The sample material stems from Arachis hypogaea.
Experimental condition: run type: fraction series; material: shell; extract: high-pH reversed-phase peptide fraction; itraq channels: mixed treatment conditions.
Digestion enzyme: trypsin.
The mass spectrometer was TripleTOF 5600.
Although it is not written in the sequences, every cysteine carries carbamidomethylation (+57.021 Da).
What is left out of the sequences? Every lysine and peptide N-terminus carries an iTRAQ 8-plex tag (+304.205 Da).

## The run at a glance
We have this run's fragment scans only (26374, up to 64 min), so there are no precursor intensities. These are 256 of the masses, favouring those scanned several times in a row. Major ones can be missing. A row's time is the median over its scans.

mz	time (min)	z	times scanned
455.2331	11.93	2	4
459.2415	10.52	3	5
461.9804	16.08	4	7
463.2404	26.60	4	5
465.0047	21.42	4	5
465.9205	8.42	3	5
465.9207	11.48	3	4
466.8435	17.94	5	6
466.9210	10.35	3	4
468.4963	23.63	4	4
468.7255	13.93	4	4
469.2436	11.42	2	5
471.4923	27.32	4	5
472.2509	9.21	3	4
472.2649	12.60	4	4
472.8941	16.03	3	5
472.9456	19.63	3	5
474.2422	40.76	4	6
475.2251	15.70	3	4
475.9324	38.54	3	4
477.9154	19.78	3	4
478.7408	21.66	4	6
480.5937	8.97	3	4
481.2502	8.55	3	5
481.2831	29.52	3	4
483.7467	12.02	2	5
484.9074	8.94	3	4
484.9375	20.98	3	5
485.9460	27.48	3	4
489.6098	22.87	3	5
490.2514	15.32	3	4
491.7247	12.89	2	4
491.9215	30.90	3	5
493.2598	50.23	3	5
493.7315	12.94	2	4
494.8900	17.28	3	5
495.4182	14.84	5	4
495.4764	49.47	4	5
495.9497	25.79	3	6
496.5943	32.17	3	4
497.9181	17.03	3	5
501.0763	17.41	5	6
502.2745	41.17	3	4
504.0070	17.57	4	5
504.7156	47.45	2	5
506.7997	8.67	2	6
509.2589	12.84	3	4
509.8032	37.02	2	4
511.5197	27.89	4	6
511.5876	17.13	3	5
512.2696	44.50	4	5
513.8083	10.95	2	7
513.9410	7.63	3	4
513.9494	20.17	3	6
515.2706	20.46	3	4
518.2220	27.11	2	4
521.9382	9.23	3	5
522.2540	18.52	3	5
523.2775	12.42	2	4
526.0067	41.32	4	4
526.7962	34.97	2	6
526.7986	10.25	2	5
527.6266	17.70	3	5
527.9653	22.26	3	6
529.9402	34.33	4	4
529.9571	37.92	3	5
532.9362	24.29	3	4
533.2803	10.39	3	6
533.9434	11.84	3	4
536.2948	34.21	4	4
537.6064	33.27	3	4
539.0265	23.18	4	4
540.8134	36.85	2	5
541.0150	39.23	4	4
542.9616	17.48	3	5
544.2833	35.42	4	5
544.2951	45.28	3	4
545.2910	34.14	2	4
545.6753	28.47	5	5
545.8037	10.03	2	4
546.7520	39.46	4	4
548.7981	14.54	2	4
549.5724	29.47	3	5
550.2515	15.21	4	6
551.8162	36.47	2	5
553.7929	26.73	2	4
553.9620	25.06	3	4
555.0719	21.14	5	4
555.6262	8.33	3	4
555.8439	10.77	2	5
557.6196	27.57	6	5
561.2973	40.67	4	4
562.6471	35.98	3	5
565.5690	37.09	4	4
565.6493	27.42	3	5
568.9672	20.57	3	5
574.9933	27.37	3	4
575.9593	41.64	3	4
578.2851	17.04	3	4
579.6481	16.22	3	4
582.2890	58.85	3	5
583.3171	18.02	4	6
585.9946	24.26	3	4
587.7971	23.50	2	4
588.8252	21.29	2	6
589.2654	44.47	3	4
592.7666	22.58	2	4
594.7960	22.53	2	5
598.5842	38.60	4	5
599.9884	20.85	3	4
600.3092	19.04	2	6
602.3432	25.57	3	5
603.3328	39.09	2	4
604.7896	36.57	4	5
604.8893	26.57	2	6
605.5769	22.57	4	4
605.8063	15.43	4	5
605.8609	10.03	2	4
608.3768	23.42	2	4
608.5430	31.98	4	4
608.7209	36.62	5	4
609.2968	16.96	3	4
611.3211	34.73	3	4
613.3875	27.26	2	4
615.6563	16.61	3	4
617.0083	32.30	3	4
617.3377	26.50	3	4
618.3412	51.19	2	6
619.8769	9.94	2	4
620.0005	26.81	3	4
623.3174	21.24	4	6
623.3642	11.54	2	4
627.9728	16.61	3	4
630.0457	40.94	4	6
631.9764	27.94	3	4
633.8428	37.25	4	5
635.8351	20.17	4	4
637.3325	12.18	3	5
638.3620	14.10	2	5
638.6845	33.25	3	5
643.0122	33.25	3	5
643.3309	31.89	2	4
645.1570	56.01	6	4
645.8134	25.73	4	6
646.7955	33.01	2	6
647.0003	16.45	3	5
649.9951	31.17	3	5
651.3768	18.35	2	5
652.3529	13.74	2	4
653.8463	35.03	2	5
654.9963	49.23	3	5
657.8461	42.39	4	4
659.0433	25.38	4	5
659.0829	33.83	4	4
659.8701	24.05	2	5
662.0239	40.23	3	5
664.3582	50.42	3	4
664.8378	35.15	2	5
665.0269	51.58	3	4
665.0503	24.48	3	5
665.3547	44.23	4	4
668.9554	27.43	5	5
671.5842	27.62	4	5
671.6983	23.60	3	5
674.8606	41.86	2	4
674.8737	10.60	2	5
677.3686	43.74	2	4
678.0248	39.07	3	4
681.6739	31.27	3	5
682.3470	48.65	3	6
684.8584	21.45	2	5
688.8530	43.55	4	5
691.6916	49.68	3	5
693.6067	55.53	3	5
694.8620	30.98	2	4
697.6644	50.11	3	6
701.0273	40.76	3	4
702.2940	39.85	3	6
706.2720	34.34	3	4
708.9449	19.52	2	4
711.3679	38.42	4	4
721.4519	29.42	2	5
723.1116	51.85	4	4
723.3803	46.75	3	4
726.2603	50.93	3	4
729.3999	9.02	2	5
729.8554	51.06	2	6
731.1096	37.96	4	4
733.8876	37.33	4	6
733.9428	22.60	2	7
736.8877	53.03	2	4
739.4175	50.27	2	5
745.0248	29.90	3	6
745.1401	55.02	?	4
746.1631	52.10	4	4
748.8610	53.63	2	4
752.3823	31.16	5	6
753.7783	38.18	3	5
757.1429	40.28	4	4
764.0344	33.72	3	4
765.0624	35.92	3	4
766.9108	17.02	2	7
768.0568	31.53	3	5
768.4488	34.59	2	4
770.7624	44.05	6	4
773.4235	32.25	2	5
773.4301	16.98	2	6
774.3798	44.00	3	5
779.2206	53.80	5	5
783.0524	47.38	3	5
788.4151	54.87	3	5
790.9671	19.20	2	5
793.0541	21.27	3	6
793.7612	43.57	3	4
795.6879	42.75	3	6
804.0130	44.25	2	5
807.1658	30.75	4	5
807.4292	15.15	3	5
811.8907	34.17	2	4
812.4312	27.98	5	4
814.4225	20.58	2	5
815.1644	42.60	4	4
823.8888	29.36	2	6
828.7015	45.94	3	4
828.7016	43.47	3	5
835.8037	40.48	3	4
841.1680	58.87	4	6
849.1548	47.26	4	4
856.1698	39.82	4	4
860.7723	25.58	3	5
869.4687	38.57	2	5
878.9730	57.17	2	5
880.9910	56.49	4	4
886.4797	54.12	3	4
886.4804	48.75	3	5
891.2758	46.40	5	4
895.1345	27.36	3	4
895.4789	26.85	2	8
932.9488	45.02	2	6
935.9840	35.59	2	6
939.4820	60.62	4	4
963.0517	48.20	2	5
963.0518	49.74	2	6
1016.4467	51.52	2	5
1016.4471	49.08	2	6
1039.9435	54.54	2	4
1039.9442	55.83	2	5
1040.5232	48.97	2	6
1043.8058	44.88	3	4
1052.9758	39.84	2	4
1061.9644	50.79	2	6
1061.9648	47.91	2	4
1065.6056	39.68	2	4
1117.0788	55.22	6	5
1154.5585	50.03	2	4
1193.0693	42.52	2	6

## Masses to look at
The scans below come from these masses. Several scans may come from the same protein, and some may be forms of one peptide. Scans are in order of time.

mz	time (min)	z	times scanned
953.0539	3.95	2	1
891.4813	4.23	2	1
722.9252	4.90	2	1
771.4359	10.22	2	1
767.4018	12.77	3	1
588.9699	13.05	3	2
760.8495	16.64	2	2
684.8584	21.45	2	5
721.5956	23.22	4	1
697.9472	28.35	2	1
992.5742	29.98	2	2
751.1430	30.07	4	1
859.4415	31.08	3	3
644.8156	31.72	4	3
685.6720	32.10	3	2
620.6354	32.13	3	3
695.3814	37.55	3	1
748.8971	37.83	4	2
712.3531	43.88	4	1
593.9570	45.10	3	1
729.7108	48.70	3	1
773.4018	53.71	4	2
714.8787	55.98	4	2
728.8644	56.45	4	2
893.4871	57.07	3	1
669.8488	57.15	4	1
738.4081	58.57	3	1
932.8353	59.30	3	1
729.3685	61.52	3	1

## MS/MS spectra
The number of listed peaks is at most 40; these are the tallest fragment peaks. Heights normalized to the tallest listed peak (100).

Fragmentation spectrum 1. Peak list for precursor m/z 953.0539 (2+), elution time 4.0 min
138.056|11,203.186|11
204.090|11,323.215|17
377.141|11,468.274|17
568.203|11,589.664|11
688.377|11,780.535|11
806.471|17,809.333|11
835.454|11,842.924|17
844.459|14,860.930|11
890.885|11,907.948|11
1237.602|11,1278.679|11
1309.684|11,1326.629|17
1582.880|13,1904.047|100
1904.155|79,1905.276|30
Candidate: not identified

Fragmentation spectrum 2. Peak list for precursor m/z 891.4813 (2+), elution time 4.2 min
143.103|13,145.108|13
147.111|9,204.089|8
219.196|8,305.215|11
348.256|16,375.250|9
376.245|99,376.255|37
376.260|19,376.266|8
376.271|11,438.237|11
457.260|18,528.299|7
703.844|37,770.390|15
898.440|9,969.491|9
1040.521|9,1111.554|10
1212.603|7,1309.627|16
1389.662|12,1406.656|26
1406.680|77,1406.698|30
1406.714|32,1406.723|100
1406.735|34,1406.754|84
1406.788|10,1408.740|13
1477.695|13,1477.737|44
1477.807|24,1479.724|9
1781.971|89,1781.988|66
Candidate: APPTAAAQGGQAPQGR, 99%
Protein: Cleft lip and palate transmembrane protein (Ahy_B08g089096, A0A444XXJ6)
Peak identities:
| m/z | ion |
|---|---|
| 457.260 | y4 |
| 528.299 | y5 |
| 770.390 | y8 |
| 898.440 | y9 |
| 969.491 | y10 |
| 1040.521 | y11 |
| 1111.554 | y12 |
| 1212.603 | y13 |
| 1406.714 | y15 |
| 376.255 | b1 |
| 1389.662 | y15-NH3 |
| 348.256 | a1 |
| 305.215 | cleaved tag |

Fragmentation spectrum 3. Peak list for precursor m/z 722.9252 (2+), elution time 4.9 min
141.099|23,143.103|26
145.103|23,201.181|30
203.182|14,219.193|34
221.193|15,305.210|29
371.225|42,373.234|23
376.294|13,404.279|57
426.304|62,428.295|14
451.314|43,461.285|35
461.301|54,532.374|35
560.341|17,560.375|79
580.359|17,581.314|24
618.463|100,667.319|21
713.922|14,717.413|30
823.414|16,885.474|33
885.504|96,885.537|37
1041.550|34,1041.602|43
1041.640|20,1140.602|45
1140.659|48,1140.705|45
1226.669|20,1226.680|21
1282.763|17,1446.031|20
Candidate: VGVPAHEK, 99%
Protein: Multicopper oxidase (Ahy_B09g099950, A0A444XV81)
Peak identities:
| m/z | ion |
|---|---|
| 451.314 | y1 |
| 580.359 | y2 |
| 717.413 | y3 |
| 885.504 | y5 |
| 1041.602 | y7 |
| 404.279 | b1 |
| 461.301 | b2 |
| 560.375 | b3 |
| 532.374 | a3 |
| 713.922 | prec-H2O 2+ |
| 305.210 | cleaved tag |

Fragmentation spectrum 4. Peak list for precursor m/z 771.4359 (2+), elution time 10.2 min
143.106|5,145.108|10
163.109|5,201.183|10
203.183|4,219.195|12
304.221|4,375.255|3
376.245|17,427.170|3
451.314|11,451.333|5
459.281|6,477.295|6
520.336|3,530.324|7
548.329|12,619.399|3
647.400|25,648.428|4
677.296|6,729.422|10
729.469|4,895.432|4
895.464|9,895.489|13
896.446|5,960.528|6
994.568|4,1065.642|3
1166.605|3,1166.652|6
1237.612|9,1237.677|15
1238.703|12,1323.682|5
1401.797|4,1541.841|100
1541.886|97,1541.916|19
Candidate: ATAVPSEMK, 99%
Protein: Enoyl reductase (ER) domain-containing protein (Ahy_A03g011091, A0A445DPJ0)
Peak identities:
| m/z | ion |
|---|---|
| 451.314 | y1 |
| 895.489 | y5 |
| 994.568 | y6 |
| 1166.652 | y8 |
| 376.245 | b1 |
| 477.295 | b2 |
| 548.329 | b3 |
| 647.400 | b4 |
| 960.528 | b7 |
| 459.281 | b2-H2O |
| 530.324 | b3-H2O |
| 520.336 | a3 |

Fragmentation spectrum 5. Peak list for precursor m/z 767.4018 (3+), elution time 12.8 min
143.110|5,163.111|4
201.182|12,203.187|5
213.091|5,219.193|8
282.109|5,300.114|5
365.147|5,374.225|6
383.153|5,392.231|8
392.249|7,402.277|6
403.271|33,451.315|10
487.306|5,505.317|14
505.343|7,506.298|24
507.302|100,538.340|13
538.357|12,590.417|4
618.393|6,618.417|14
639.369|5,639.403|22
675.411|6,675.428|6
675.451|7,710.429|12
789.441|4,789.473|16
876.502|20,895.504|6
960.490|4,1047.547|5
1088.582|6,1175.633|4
Candidate: SLLGNSPDSTEGQATSK, 99%
Protein: Cleft lip and palate transmembrane protein (Ahy_B08g089096, A0A444XXJ6)
Peak identities:
| m/z | ion |
|---|---|
| 451.315 | y1 |
| 538.357 | y2 |
| 639.403 | y3 |
| 710.429 | y4 |
| 895.504 | y6 |
| 392.249 | b1 |
| 505.317 | b2 |
| 618.417 | b3 |
| 675.428 | b4 |
| 789.473 | b5 |
| 876.502 | b6 |
| 1088.582 | b8 |
| 1175.633 | b9 |
| 487.306 | b2-H2O |
| 590.417 | a3 |

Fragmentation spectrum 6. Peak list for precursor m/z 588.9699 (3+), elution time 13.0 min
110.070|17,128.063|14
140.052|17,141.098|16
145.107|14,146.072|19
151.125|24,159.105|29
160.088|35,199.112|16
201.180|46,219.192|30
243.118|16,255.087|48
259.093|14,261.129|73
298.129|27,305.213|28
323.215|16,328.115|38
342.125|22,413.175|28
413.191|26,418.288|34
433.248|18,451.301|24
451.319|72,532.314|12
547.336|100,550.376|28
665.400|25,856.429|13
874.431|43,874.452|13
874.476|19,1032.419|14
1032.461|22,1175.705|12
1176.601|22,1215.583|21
Candidate: IEPDDPEDVK, 40%
Protein: Survival of motor neuron-related-splicing factor 30 (Ahy_B01g056279, A0A445AYI5), if the peptide is right
Peak identities:
| m/z | ion |
|---|---|
| 451.319 | y1 |
| 550.376 | y2 |
| 547.336 | b2 |
| 874.452 | b5 |
| 1215.583 | b8 |
| 874.476 | y5-NH3 |
| 856.429 | b5-H2O |
| 328.115 | int(PDD) |
| 305.213 | cleaved tag |

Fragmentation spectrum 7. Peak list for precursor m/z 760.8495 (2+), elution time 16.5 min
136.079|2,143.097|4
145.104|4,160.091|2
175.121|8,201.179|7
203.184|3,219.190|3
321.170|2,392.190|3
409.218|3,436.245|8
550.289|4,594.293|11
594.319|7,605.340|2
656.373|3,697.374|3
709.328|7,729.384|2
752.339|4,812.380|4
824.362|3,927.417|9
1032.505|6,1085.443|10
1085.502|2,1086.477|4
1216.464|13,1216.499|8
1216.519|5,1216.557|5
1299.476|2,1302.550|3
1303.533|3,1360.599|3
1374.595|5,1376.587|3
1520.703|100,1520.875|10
Candidate: MNFDDNAAYR, 99%
Protein: Succinate--CoA ligase [ADP-forming] subunit beta, mitochondrial (Ahy_A02g009260, A0A445EGP6)
Peak identities:
| m/z | ion |
|---|---|
| 175.121 | y1 |
| 409.218 | y3 |
| 594.293 | y5 |
| 709.328 | y6 |
| 824.362 | y7 |
| 1085.443 | y9 |
| 436.245 | b1 |
| 550.289 | b2 |
| 697.374 | b3 |
| 812.380 | b4 |
| 927.417 | b5 |
| 392.190 | y3-NH3 |
| 752.339 | prec-NH3 2+ |
| 1520.703 | prec |

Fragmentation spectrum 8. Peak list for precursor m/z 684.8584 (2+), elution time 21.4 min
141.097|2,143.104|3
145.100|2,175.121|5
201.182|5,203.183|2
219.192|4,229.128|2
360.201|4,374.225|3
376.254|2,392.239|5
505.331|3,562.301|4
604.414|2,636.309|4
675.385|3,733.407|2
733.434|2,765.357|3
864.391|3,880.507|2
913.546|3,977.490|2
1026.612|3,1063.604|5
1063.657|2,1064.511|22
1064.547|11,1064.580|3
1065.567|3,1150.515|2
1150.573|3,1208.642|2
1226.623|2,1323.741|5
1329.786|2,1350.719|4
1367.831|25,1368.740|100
Candidate: SIVEFENAR, 90%
Protein: RuBisCO large subunit-binding protein subunit alpha (Ahy_A03g016918, A0A445E4X3)
Peak identities:
| m/z | ion |
|---|---|
| 175.121 | y1 |
| 360.201 | y3 |
| 636.309 | y5 |
| 765.357 | y6 |
| 977.490 | y8 |
| 392.239 | b1 |
| 505.331 | b2 |
| 733.434 | b4 |
| 880.507 | b5 |
| 229.128 | y2-NH3 |
| 1368.740 | prec |

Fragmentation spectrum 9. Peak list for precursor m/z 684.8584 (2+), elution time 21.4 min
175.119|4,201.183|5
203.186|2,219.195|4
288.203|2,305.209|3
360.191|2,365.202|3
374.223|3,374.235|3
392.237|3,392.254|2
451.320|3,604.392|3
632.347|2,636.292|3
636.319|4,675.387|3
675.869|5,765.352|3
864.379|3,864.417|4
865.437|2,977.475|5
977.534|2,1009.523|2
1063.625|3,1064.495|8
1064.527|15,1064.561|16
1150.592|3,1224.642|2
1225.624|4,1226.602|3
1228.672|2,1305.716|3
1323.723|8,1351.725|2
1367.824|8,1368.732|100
The same precursor as scan 8 and at about the same time. Shared peaks include that scan's b1, y1, y5 and y6.
Candidate: SIVEFENAR, 90%
Protein: RuBisCO large subunit-binding protein subunit alpha (Ahy_A03g016918, A0A445E4X3)
Peak identities:
| m/z | ion |
|---|---|
| 175.119 | y1 |
| 636.319 | y5 |
| 765.352 | y6 |
| 864.417 | y7 |
| 392.237 | b1 |
| 604.392 | b3 |
| 675.869 | prec-H2O 2+ |
| 1368.732 | prec |
| 305.209 | cleaved tag |

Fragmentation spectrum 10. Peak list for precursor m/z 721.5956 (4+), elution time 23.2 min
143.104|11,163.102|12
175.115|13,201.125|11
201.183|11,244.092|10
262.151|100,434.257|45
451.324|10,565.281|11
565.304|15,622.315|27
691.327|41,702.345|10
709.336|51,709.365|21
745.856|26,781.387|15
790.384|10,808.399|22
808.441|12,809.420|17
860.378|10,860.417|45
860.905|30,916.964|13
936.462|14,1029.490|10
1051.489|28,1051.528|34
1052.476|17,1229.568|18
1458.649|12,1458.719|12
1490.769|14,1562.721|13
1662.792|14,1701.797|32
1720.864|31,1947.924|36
Candidate: EMGSVQDLGTASASQVNREEIDSR, 99%
Protein: RRM domain-containing protein (Ahy_B10g101233, A0A444WYX1)
Peak identities:
| m/z | ion |
|---|---|
| 175.115 | y1 |
| 262.151 | y2 |
| 702.345 | y12 2+ |
| 745.856 | y13 2+ |
| 781.387 | y14 2+ |
| 1662.792 | y15 |
| 860.417 | y16 2+ |
| 916.964 | y17 2+ |
| 1947.924 | y18 |
| 434.257 | b1 |
| 565.304 | b2 |
| 622.315 | b3 |
| 709.336 | b4 |
| 936.462 | b6 |
| 1051.489 | b7 |
| 1701.797 | y16-H2O |
| 1029.490 | y19-H2O 2+ |
| 691.327 | b4-H2O |
| 244.092 | int(QD) |

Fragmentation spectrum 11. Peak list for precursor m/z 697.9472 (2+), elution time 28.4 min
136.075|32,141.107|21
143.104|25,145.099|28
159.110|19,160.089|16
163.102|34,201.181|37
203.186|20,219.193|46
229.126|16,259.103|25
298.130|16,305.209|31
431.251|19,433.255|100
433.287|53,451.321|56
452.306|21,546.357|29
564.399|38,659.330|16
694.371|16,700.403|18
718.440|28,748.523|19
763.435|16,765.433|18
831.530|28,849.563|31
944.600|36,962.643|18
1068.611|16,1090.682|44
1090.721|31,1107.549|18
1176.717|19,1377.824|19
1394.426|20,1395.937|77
Candidate: QITALLK, 95%
Protein: Protein argonaute (Ahy_A05g022602, A0A445D151)
Peak identities:
| m/z | ion |
|---|---|
| 451.321 | y1 |
| 564.399 | y2 |
| 748.523 | y4 |
| 849.563 | y5 |
| 962.643 | y6 |
| 546.357 | b2 |
| 718.440 | b4 |
| 831.530 | b5 |
| 944.600 | b6 |

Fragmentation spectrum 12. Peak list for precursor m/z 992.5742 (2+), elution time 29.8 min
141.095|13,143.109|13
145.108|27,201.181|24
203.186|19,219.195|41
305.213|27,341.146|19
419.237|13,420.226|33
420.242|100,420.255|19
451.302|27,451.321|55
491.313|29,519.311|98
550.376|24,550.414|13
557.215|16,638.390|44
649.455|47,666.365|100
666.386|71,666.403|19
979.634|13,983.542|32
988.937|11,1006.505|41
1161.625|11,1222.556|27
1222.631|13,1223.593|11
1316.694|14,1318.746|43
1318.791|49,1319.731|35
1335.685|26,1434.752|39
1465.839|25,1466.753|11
Candidate: DVFPNESEIVVK, 99%
Protein: Succinate--CoA ligase [ADP-forming] subunit beta, mitochondrial (Ahy_A02g009260, A0A445EGP6)
Peak identities:
| m/z | ion |
|---|---|
| 451.321 | y1 |
| 550.376 | y2 |
| 649.455 | y3 |
| 1318.746 | y9 |
| 1465.839 | y10 |
| 420.242 | b1 |
| 519.311 | b2 |
| 666.386 | b3 |
| 1006.505 | b6 |
| 1335.685 | b9 |
| 1434.752 | b10 |
| 491.313 | a2 |
| 638.390 | a3 |
| 983.542 | prec-H2O 2+ |
| 341.146 | int(PNE) |
| 305.213 | cleaved tag |

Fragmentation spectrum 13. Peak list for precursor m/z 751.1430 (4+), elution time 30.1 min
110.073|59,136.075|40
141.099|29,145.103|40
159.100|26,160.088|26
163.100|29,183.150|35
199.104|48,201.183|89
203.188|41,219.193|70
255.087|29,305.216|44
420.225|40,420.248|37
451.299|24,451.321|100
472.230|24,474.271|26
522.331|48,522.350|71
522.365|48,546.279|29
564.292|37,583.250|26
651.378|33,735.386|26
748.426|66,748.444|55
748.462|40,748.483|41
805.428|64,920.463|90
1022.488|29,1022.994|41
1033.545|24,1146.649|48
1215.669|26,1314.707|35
Candidate: DGSQLDLLSVHETSQEPLPEAK, 90%
Protein: Eukaryotic translation initiation factor 3 subunit D (Ahy_A10g051089, A0A444WYH7)
Peak identities:
| m/z | ion |
|---|---|
| 451.321 | y1 |
| 522.350 | y2 |
| 748.444 | y4 |
| 1215.669 | y8 |
| 564.292 | b3 |
| 805.428 | b5 |
| 920.463 | b6 |
| 1033.545 | b7 |
| 1146.649 | b8 |
| 735.386 | b11 2+ |
| 1022.488 | b16 2+ |
| 546.279 | b3-H2O |
| 1314.707 | b10-H2O |
| 110.073 | Imm-H |
| 1022.994 | b16 2+ 13C |

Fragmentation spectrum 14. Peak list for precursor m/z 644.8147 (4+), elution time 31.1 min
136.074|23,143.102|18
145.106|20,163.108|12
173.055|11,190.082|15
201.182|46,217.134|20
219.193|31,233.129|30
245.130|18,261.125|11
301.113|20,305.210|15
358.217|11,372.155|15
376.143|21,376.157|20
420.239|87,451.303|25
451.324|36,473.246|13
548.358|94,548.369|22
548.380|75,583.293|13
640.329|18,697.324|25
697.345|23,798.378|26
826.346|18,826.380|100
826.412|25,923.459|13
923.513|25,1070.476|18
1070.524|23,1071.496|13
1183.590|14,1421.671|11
Candidate: DYGGEPFIDGQAVPYDPK, 99%
Protein: MORF/ORRM1/DAG-like MORF domain-containing protein (Ahy_B04g069117, A0A444ZBR6)
Peak identities:
| m/z | ion |
|---|---|
| 451.324 | y1 |
| 548.369 | y2 |
| 923.513 | y5 |
| 420.239 | b1 |
| 583.293 | b2 |
| 640.329 | b3 |
| 697.345 | b4 |
| 826.380 | b5 |
| 923.459 | b6 |
| 1070.524 | b7 |
| 1183.590 | b8 |
| 301.113 | int(DGQ) |
| 136.074 | Imm-Y |
| 305.210 | cleaved tag |

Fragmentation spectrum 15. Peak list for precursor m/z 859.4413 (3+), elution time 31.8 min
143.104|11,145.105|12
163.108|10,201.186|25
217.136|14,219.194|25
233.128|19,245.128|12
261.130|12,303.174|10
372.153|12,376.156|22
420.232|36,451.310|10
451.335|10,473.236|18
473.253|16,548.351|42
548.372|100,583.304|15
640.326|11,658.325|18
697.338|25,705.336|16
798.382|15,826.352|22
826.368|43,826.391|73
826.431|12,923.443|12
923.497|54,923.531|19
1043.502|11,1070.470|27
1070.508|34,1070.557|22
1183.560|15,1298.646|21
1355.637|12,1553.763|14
Same neutral mass as scan 14, at another charge. Recurring here: that scan's b2, b3, b4, b5, b6, b7, y2 and y5.
Candidate: DYGGEPFIDGQAVPYDPK, 65%; or DYGGEPFINGQAVPYDPK picked at isotope +1, 30%
Another sequence also explains some of the peaks.
Protein: MORF/ORRM1/DAG-like MORF domain-containing protein (Ahy_B04g069117, A0A444ZBR6), if the peptide is right
Peak identities, taking the likeliest candidate:
| m/z | ion |
|---|---|
| 451.310 | y1 |
| 548.372 | y2 |
| 923.531 | y5 |
| 420.232 | b1 |
| 583.304 | b2 |
| 640.326 | b3 |
| 697.338 | b4 |
| 826.391 | b5 |
| 923.443 | b6 |
| 1070.508 | b7 |
| 1298.646 | b9 |
| 1355.637 | b10 |
| 245.128 | int(PF) |
| 372.153 | int(DGQA) |
| 658.325 | int(PFIDGQ) |

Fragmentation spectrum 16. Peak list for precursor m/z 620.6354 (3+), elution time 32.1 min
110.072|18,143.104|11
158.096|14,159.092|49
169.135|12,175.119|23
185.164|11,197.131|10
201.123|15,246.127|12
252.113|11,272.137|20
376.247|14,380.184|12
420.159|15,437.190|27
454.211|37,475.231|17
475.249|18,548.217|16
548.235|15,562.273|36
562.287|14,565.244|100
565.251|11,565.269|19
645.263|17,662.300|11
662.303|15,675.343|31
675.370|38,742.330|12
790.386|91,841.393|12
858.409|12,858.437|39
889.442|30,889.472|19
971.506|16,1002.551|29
Candidate: unidentified

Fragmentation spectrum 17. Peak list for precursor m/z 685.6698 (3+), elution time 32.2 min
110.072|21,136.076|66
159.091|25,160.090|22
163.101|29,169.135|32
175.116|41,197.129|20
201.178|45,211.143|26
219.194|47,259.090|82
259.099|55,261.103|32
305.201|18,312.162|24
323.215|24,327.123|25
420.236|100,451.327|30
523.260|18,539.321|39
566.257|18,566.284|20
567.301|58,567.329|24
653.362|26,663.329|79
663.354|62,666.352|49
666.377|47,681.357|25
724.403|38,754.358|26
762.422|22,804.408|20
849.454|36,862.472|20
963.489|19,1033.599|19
Candidate: DFVPVDDNSVPLYDR, 99%
Protein: CCHC-type domain-containing protein (Ahy_B10g105952, A0A444X9C4)
Peak identities:
| m/z | ion |
|---|---|
| 175.116 | y1 |
| 566.284 | y4 |
| 663.354 | y5 |
| 762.422 | y6 |
| 849.454 | y7 |
| 963.489 | y8 |
| 420.236 | b1 |
| 567.301 | b2 |
| 666.377 | b3 |
| 539.321 | a2 |
| 136.076 | Imm-Y |

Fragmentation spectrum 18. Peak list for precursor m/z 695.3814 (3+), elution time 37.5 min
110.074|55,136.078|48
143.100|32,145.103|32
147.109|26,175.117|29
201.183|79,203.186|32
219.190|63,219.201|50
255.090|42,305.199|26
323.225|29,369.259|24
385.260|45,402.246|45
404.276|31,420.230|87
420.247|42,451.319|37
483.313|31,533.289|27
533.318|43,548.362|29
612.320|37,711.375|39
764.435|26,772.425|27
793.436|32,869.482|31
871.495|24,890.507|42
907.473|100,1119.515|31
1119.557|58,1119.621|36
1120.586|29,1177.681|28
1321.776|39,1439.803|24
Candidate: DIKPDNFLMGLGR, 90%; or DLKPDNFLMGLGR, 5%
The I/L forms fit the peaks equally well.
Protein: non-specific serine/threonine protein kinase (Ahy_A08g038987, A0A445BVF1)
Peak identities, taking the likeliest candidate:
| m/z | ion |
|---|---|
| 175.117 | y1 |
| 402.246 | y4 |
| 533.289 | y5 |
| 793.436 | y7 |
| 907.473 | y8 |
| 1119.557 | y10 |
| 420.247 | b1 |
| 533.318 | b2 |
| 483.313 | b3 2+ |
| 1177.681 | b5 |

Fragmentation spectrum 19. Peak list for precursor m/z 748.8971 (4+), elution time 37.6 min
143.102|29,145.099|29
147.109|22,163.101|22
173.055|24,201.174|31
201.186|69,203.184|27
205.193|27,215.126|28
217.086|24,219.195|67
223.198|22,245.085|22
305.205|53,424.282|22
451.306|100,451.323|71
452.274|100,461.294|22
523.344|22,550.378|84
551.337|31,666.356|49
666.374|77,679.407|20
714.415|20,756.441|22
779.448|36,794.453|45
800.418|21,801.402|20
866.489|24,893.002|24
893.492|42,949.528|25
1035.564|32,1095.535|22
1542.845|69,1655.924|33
Candidate: FVDISKEDLELGDEDEVK, 99%
Protein: Histidine kinase/HSP90-like ATPase domain-containing protein (Ahy_B05g076766, A0A444Z3X1)
Peak identities:
| m/z | ion |
|---|---|
| 451.323 | y1 |
| 550.378 | y2 |
| 794.453 | y4 |
| 1095.535 | y7 |
| 452.274 | b1 |
| 551.337 | b2 |
| 666.374 | b3 |
| 779.448 | b4 |
| 866.489 | b5 |
| 714.415 | b7 2+ |
| 1542.845 | b8 |
| 1655.924 | b9 |
| 893.002 | b10 2+ |
| 949.528 | b11 2+ |
| 1035.564 | b13 2+ |
| 424.282 | a1 |
| 523.344 | a2 |
| 173.055 | int(GD) |

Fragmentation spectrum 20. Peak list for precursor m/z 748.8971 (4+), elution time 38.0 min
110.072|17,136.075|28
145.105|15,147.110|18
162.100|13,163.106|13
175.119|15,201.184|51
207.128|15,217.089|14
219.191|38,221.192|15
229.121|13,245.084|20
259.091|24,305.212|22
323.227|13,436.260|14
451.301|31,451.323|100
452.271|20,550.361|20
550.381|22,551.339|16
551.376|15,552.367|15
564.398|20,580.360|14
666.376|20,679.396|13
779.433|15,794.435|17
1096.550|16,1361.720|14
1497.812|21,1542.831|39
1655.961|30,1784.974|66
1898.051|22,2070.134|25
The same precursor as scan 19 and at about the same time. Recurring here: scan 19's b2, b3, y1 and y2.
Candidate: FVDISKEDLELGDEDEVK, 90%
Protein: Histidine kinase/HSP90-like ATPase domain-containing protein (Ahy_B05g076766, A0A444Z3X1)
Peak identities:
| m/z | ion |
|---|---|
| 451.323 | y1 |
| 550.381 | y2 |
| 551.339 | b2 |
| 666.376 | b3 |
| 1655.961 | b9 |
| 1784.974 | b10 |
| 1898.051 | b11 |
| 2070.134 | b13 |
| 305.212 | cleaved tag |

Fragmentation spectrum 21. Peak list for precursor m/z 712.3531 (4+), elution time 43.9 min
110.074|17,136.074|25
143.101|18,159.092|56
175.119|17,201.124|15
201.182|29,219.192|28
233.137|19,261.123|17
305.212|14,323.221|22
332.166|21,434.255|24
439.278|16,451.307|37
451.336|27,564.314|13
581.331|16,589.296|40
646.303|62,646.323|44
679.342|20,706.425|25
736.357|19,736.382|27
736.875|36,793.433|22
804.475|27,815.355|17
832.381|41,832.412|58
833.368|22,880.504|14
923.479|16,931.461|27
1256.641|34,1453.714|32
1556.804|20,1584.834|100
Candidate: ESALVWHETNIPYAVWGPESTR, 99%
Protein: Cleft lip and palate transmembrane protein (Ahy_B08g089096, A0A444XXJ6)
Peak identities:
| m/z | ion |
|---|---|
| 175.119 | y1 |
| 589.296 | y5 |
| 646.323 | y6 |
| 832.381 | y7 |
| 931.461 | y8 |
| 434.255 | b1 |
| 804.475 | b5 |
| 564.314 | b7 2+ |
| 1256.641 | b8 |
| 736.382 | b10 2+ |
| 1584.834 | b11 |
| 815.355 | y7-NH3 |
| 679.342 | y12-H2O 2+ |
| 736.875 | y13-NH3 2+ |
| 1453.714 | b10-H2O |
| 261.123 | int(PY) |
| 110.074 | Imm-H |
| 136.074 | Imm-Y |
| 159.092 | Imm-W |
| 305.212 | cleaved tag |

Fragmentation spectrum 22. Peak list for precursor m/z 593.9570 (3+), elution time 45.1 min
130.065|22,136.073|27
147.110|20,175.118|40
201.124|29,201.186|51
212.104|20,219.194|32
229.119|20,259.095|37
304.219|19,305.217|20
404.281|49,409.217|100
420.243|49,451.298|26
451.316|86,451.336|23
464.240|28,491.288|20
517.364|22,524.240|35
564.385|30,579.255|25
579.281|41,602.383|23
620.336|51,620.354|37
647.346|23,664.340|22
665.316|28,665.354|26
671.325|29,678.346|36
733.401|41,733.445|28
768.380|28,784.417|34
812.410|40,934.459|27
Candidate: DSTGFLSPFN(+0.98)FSR, 98%
Protein: mannitol dehydrogenase (Ahy_Scaffold1g107482, A0A444WW01)
Peak identities:
| m/z | ion |
|---|---|
| 175.118 | y1 |
| 409.217 | y3 |
| 524.240 | y4 |
| 671.325 | y5 |
| 768.380 | y6 |
| 420.243 | b1 |
| 812.410 | b5 |
| 784.417 | a5 |

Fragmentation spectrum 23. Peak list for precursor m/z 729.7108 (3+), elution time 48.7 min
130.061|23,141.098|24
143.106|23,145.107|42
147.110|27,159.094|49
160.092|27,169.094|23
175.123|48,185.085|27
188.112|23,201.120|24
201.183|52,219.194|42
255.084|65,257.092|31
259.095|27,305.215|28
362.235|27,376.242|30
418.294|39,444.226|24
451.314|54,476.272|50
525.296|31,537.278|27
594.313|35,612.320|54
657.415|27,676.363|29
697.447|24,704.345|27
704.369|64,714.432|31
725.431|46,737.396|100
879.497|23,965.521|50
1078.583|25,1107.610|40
Candidate: GYSIPASEIDLSLSQFR, 90%
Protein: Cystathionine beta-lyase, chloroplastic (Ahy_A06g026877, A0A445CM19)
Peak identities:
| m/z | ion |
|---|---|
| 537.278 | y4 |
| 737.396 | y6 |
| 965.521 | y8 |
| 1078.583 | y9 |
| 362.235 | b1 |
| 525.296 | b2 |
| 612.320 | b3 |
| 594.313 | b3-H2O |
| 305.215 | cleaved tag |

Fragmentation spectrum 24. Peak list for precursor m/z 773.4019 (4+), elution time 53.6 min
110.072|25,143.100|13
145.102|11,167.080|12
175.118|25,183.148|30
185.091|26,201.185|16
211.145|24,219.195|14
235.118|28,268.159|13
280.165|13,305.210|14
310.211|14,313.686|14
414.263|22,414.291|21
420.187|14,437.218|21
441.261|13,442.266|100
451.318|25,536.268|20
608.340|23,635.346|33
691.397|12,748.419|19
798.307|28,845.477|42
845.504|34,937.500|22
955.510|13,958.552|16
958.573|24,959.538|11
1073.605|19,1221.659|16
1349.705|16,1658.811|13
Candidate: HPSIESPLGLPHGDEFDLPLVVFDR, 90%
Protein: Multicopper oxidase (Ahy_B09g099950, A0A444XV81)
Peak identities:
| m/z | ion |
|---|---|
| 175.118 | y1 |
| 437.218 | y3 |
| 635.346 | y5 |
| 845.477 | y7 |
| 958.573 | y8 |
| 1073.605 | y9 |
| 1349.705 | y11 |
| 1658.811 | y14 |
| 442.266 | b1 |
| 313.686 | b3 2+ |
| 955.510 | b6 |
| 420.187 | y3-NH3 |
| 608.340 | b3-H2O |
| 937.500 | b6-H2O |
| 167.080 | int(PS-H2O) |
| 183.148 | int(PL-CO) |
| 185.091 | int(PS) |
| 211.145 | int(PL) |
| 235.118 | int(PH) |
| 310.211 | int(PLV) |
| 110.072 | Imm-H |
| 305.210 | cleaved tag |

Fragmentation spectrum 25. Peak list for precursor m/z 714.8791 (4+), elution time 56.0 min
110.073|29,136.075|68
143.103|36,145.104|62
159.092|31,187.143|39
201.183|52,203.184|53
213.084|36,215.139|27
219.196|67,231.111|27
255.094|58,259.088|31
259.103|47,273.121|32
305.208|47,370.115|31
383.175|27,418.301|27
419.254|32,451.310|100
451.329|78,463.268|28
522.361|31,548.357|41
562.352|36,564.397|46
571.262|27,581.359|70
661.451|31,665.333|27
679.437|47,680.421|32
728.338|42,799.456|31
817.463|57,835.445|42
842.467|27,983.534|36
Candidate: TGVATTFLTLQDTDVFYDLK, 60%
Protein: DEAD-box ATP-dependent RNA helicase 21 (Ahy_B01g056206, A0A445AYA8), if the peptide is right
Peak identities:
| m/z | ion |
|---|---|
| 451.310 | y1 |
| 564.397 | y2 |
| 679.437 | y3 |
| 562.352 | b3 |
| 817.463 | b6-H2O |
| 136.075 | Imm-Y |

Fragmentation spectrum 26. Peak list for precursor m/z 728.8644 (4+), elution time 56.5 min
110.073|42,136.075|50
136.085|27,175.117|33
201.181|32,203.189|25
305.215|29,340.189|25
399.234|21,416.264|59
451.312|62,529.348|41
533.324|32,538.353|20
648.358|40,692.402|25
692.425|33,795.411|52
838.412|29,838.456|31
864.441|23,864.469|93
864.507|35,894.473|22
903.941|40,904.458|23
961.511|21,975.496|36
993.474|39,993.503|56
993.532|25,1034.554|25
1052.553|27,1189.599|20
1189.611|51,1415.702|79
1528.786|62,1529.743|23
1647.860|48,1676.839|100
Candidate: LDDFVASHPELFMIEGDYIQLR, 99%
Protein: DUF7725 domain-containing protein (Ahy_A10g049023, A0A445B6H5)
Peak identities:
| m/z | ion |
|---|---|
| 175.117 | y1 |
| 416.264 | y3 |
| 529.348 | y4 |
| 692.402 | y5 |
| 864.469 | y7 |
| 993.503 | y8 |
| 533.324 | b2 |
| 648.358 | b3 |
| 795.411 | b4 |
| 894.473 | b5 |
| 1052.553 | b7 |
| 1189.611 | b8 |
| 1415.702 | b10 |
| 1528.786 | b11 |
| 903.941 | b13 2+ |
| 399.234 | y3-NH3 |
| 975.496 | y8-H2O |
| 1034.554 | b7-H2O |
| 110.073 | Imm-H |
| 136.075 | Imm-Y |

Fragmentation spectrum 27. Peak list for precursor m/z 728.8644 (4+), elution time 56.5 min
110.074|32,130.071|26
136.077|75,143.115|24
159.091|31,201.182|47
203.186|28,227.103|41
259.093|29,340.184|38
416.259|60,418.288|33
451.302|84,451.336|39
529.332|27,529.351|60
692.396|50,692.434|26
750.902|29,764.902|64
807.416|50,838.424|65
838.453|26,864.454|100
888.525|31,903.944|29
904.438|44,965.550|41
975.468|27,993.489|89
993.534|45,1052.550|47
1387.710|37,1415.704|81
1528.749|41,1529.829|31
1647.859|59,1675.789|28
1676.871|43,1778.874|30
Same precursor as scan 26 and at about the same time. Recurring here: scan 26's b7, b10, b13 2+, y3, y4, y5, y7 and y8.
Candidate: LDDFVASHPELFMIEGDYIQLR, 90%
Protein: DUF7725 domain-containing protein (Ahy_A10g049023, A0A445B6H5)
Peak identities:
| m/z | ion |
|---|---|
| 416.259 | y3 |
| 529.351 | y4 |
| 692.396 | y5 |
| 807.416 | y6 |
| 864.454 | y7 |
| 993.489 | y8 |
| 418.288 | b1 |
| 1052.550 | b7 |
| 1415.704 | b10 |
| 764.902 | b11 2+ |
| 838.424 | b12 2+ |
| 903.944 | b13 2+ |
| 975.468 | y8-H2O |
| 1387.710 | a10 |
| 227.103 | int(PE) |
| 340.184 | int(PEL) |
| 110.074 | Imm-H |
| 136.077 | Imm-Y |
| 904.438 | b13 2+ 13C |

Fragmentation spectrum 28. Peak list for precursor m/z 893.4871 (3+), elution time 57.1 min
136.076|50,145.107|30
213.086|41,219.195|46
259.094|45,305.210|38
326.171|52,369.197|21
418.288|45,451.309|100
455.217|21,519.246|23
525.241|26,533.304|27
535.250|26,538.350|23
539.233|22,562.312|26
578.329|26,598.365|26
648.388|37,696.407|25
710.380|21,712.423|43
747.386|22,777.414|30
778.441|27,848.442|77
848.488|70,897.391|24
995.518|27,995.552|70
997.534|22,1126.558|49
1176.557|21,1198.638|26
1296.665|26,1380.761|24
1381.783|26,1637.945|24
Candidate: TLEEAFMAVPDLETLNFK picked at isotope +2, 65%
Protein: Heme-binding-like protein (Ahy_A06g028207, A0A445CQI3), if the peptide is right
Peak identities:
| m/z | ion |
|---|---|
| 451.309 | y1 |
| 712.423 | y3 |
| 1380.761 | y9 |
| 648.388 | b3 |
| 777.414 | b4 |
| 848.442 | b5 |
| 995.552 | b6 |
| 1126.558 | b7 |
| 1296.665 | b9 |
| 305.210 | cleaved tag |

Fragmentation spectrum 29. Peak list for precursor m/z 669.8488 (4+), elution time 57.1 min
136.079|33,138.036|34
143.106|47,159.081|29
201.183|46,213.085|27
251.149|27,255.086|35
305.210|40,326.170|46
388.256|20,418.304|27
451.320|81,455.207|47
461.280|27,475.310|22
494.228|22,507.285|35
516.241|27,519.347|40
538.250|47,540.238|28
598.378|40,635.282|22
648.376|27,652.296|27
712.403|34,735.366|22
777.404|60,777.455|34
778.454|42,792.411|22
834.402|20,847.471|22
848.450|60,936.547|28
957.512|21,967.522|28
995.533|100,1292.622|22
Candidate: TLEEAFMAVPDLETLNFK, 90%
Protein: Heme-binding-like protein (Ahy_A06g028207, A0A445CQI3)
Peak identities:
| m/z | ion |
|---|---|
| 451.320 | y1 |
| 598.378 | y2 |
| 519.347 | b2 |
| 648.376 | b3 |
| 848.450 | b5 |
| 995.533 | b6 |
| 326.170 | int(PDL) |
| 455.207 | int(PDLE) |
| 305.210 | cleaved tag |

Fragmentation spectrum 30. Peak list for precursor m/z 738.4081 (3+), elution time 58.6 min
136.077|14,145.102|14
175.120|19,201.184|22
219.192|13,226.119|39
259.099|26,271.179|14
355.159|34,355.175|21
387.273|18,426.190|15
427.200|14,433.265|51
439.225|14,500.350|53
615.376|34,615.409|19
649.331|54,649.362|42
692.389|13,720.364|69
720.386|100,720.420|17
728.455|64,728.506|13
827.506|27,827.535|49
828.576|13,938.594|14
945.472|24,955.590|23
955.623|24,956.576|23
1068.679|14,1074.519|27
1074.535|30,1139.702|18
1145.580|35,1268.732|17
Candidate: QTDAPQEALQVLDIVLR, 99%
Protein: Protein argonaute (Ahy_A05g022602, A0A445D151)
Peak identities:
| m/z | ion |
|---|---|
| 175.120 | y1 |
| 387.273 | y3 |
| 500.350 | y4 |
| 615.376 | y5 |
| 728.455 | y6 |
| 827.535 | y7 |
| 955.590 | y8 |
| 1068.679 | y9 |
| 1139.702 | y10 |
| 1268.732 | y11 |
| 433.265 | b1 |
| 720.386 | b4 |
| 1074.535 | b7 |
| 1145.580 | b8 |
| 271.179 | y2-NH3 |
| 692.389 | a4 |
| 226.119 | int(PQ) |
| 355.159 | int(PQE) |

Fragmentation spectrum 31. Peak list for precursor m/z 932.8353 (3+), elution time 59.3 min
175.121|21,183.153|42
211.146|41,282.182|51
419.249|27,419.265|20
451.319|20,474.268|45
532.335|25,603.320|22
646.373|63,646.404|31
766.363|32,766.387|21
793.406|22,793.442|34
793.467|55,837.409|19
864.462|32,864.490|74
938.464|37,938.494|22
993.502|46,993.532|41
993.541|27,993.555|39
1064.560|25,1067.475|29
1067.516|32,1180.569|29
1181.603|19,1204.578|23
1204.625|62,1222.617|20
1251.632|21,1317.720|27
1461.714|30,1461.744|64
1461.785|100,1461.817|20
Candidate: NLNFAEAASLPLAIETAYEGLER, 99%
Protein: Enoyl reductase (ER) domain-containing protein (Ahy_A03g011091, A0A445DPJ0)
Peak identities:
| m/z | ion |
|---|---|
| 175.121 | y1 |
| 474.268 | y4 |
| 603.320 | y5 |
| 766.363 | y6 |
| 837.409 | y7 |
| 938.464 | y8 |
| 1067.516 | y9 |
| 1180.569 | y10 |
| 1251.632 | y11 |
| 1461.744 | y13 |
| 793.406 | y22 3+ |
| 419.249 | b1 |
| 532.335 | b2 |
| 646.373 | b3 |
| 793.442 | b4 |
| 864.490 | b5 |
| 993.532 | b6 |
| 1064.560 | b7 |
| 1222.617 | b9 |
| 993.502 | y19-H2O 2+ |
| 1204.625 | b9-H2O |
| 1317.720 | b10-H2O |
| 282.182 | int(PLA) |

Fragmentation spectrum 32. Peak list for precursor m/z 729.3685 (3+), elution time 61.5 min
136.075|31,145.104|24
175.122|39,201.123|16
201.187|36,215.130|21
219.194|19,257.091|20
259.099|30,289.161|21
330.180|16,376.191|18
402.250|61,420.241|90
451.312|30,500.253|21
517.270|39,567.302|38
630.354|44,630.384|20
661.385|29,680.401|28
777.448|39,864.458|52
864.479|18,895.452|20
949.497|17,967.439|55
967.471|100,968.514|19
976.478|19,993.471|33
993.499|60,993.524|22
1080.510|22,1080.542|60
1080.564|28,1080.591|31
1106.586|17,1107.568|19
Candidate: N(+0.98)FLDGDLIESFLDLNR, 99%
Protein: DNA damage-binding protein 1 (Ahy_A03g012983, A0A445DUK9)
Peak identities:
| m/z | ion |
|---|---|
| 289.161 | y2 |
| 402.250 | y3 |
| 517.270 | y4 |
| 630.354 | y5 |
| 864.458 | y7 |
| 993.499 | y8 |
| 1106.586 | y9 |
| 420.241 | b1 |
| 567.302 | b2 |
| 680.401 | b3 |
| 967.471 | b6 |
| 1080.542 | b7 |
| 500.253 | y4-NH3 |
| 976.478 | y8-NH3 |

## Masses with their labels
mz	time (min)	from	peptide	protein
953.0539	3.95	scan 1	no label	-
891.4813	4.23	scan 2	APPTAAAQGGQAPQGR	Cleft lip and palate transmembrane protein (A0A444XXJ6)
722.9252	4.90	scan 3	VGVPAHEK	Multicopper oxidase (A0A444XV81)
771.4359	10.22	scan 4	ATAVPSEMK	Enoyl reductase (ER) domain-containing protein (A0A445DPJ0)
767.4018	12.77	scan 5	SLLGNSPDSTEGQATSK	Cleft lip and palate transmembrane protein (A0A444XXJ6)
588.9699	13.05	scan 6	IEPDDPEDVK (only a guess)	Survival of motor neuron-related-splicing factor 30 (A0A445AYI5), if the peptide is right
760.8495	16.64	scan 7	MNFDDNAAYR	Succinate--CoA ligase [ADP-forming] subunit beta, mitochondrial (A0A445EGP6)
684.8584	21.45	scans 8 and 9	SIVEFENAR	RuBisCO large subunit-binding protein subunit alpha (A0A445E4X3)
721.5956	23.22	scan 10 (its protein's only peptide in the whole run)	EMGSVQDLGTASASQVNREEIDSR	RRM domain-containing protein (A0A444WYX1) (rests on one peptide)
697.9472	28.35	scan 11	QITALLK	Protein argonaute (A0A445D151)
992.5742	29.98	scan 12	DVFPNESEIVVK	Succinate--CoA ligase [ADP-forming] subunit beta, mitochondrial (A0A445EGP6)
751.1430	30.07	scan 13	DGSQLDLLSVHETSQEPLPEAK	Eukaryotic translation initiation factor 3 subunit D (A0A444WYH7)
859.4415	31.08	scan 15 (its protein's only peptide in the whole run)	DYGGEPFIDGQAVPYDPK (uncertain)	MORF/ORRM1/DAG-like MORF domain-containing protein (A0A444ZBR6), if the peptide is right (rests on one peptide)
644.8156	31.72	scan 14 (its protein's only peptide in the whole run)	DYGGEPFIDGQAVPYDPK	MORF/ORRM1/DAG-like MORF domain-containing protein (A0A444ZBR6) (rests on one peptide)
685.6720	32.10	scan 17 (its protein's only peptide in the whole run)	DFVPVDDNSVPLYDR	CCHC-type domain-containing protein (A0A444X9C4) (rests on one peptide)
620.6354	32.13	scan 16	no label	-
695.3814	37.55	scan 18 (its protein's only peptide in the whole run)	DIKPDNFLMGLGR	non-specific serine/threonine protein kinase (A0A445BVF1) (rests on one peptide)
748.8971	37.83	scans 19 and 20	FVDISKEDLELGDEDEVK	Histidine kinase/HSP90-like ATPase domain-containing protein (A0A444Z3X1)
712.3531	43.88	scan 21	ESALVWHETNIPYAVWGPESTR	Cleft lip and palate transmembrane protein (A0A444XXJ6)
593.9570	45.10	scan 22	DSTGFLSPFN(+0.98)FSR	mannitol dehydrogenase (A0A444WW01)
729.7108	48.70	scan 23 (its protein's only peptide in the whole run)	GYSIPASEIDLSLSQFR	Cystathionine beta-lyase, chloroplastic (A0A445CM19) (rests on one peptide)
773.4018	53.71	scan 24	HPSIESPLGLPHGDEFDLPLVVFDR	Multicopper oxidase (A0A444XV81)
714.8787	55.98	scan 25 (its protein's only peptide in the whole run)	TGVATTFLTLQDTDVFYDLK (uncertain)	DEAD-box ATP-dependent RNA helicase 21 (A0A445AYA8), if the peptide is right (rests on one peptide)
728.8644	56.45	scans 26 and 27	LDDFVASHPELFMIEGDYIQLR	DUF7725 domain-containing protein (A0A445B6H5)
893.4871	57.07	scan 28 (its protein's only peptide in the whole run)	TLEEAFMAVPDLETLNFK picked at isotope +2 (uncertain)	Heme-binding-like protein (A0A445CQI3), if the peptide is right (rests on one peptide)
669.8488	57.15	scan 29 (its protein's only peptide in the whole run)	TLEEAFMAVPDLETLNFK	Heme-binding-like protein (A0A445CQI3) (rests on one peptide)
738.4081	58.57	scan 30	QTDAPQEALQVLDIVLR	Protein argonaute (A0A445D151)
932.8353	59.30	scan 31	NLNFAEAASLPLAIETAYEGLER	Enoyl reductase (ER) domain-containing protein (A0A445DPJ0)
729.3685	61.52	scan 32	N(+0.98)FLDGDLIESFLDLNR	DNA damage-binding protein 1 (A0A445DUK9)

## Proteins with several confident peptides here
- Scans 2, 5 and 21: 3 peptides of Cleft lip and palate transmembrane protein (Ahy_B08g089096, A0A444XXJ6). These scans cover residues 2-17, 85-106 and 170-186 of its 587 residues.
- Scans 3 and 24: 2 peptides of Multicopper oxidase (Ahy_B09g099950, A0A444XV81). These scans cover residues 216-240 and 508-515 of its 576 residues.
- Scans 4 and 31: 2 peptides of Enoyl reductase (ER) domain-containing protein (Ahy_A03g011091, A0A445DPJ0). These scans cover residues 70-78 and 198-220 of its 385 residues.
- Scans 7 and 12: 2 peptides of Succinate--CoA ligase [ADP-forming] subunit beta, mitochondrial (Ahy_A02g009260, A0A445EGP6). These scans cover residues 64-75 and 251-260 of its 421 residues.
- Scans 11 and 30: 2 peptides of Protein argonaute (Ahy_A05g022602, A0A445D151). These scans cover residues 320-336 and 523-529 of its 1057 residues.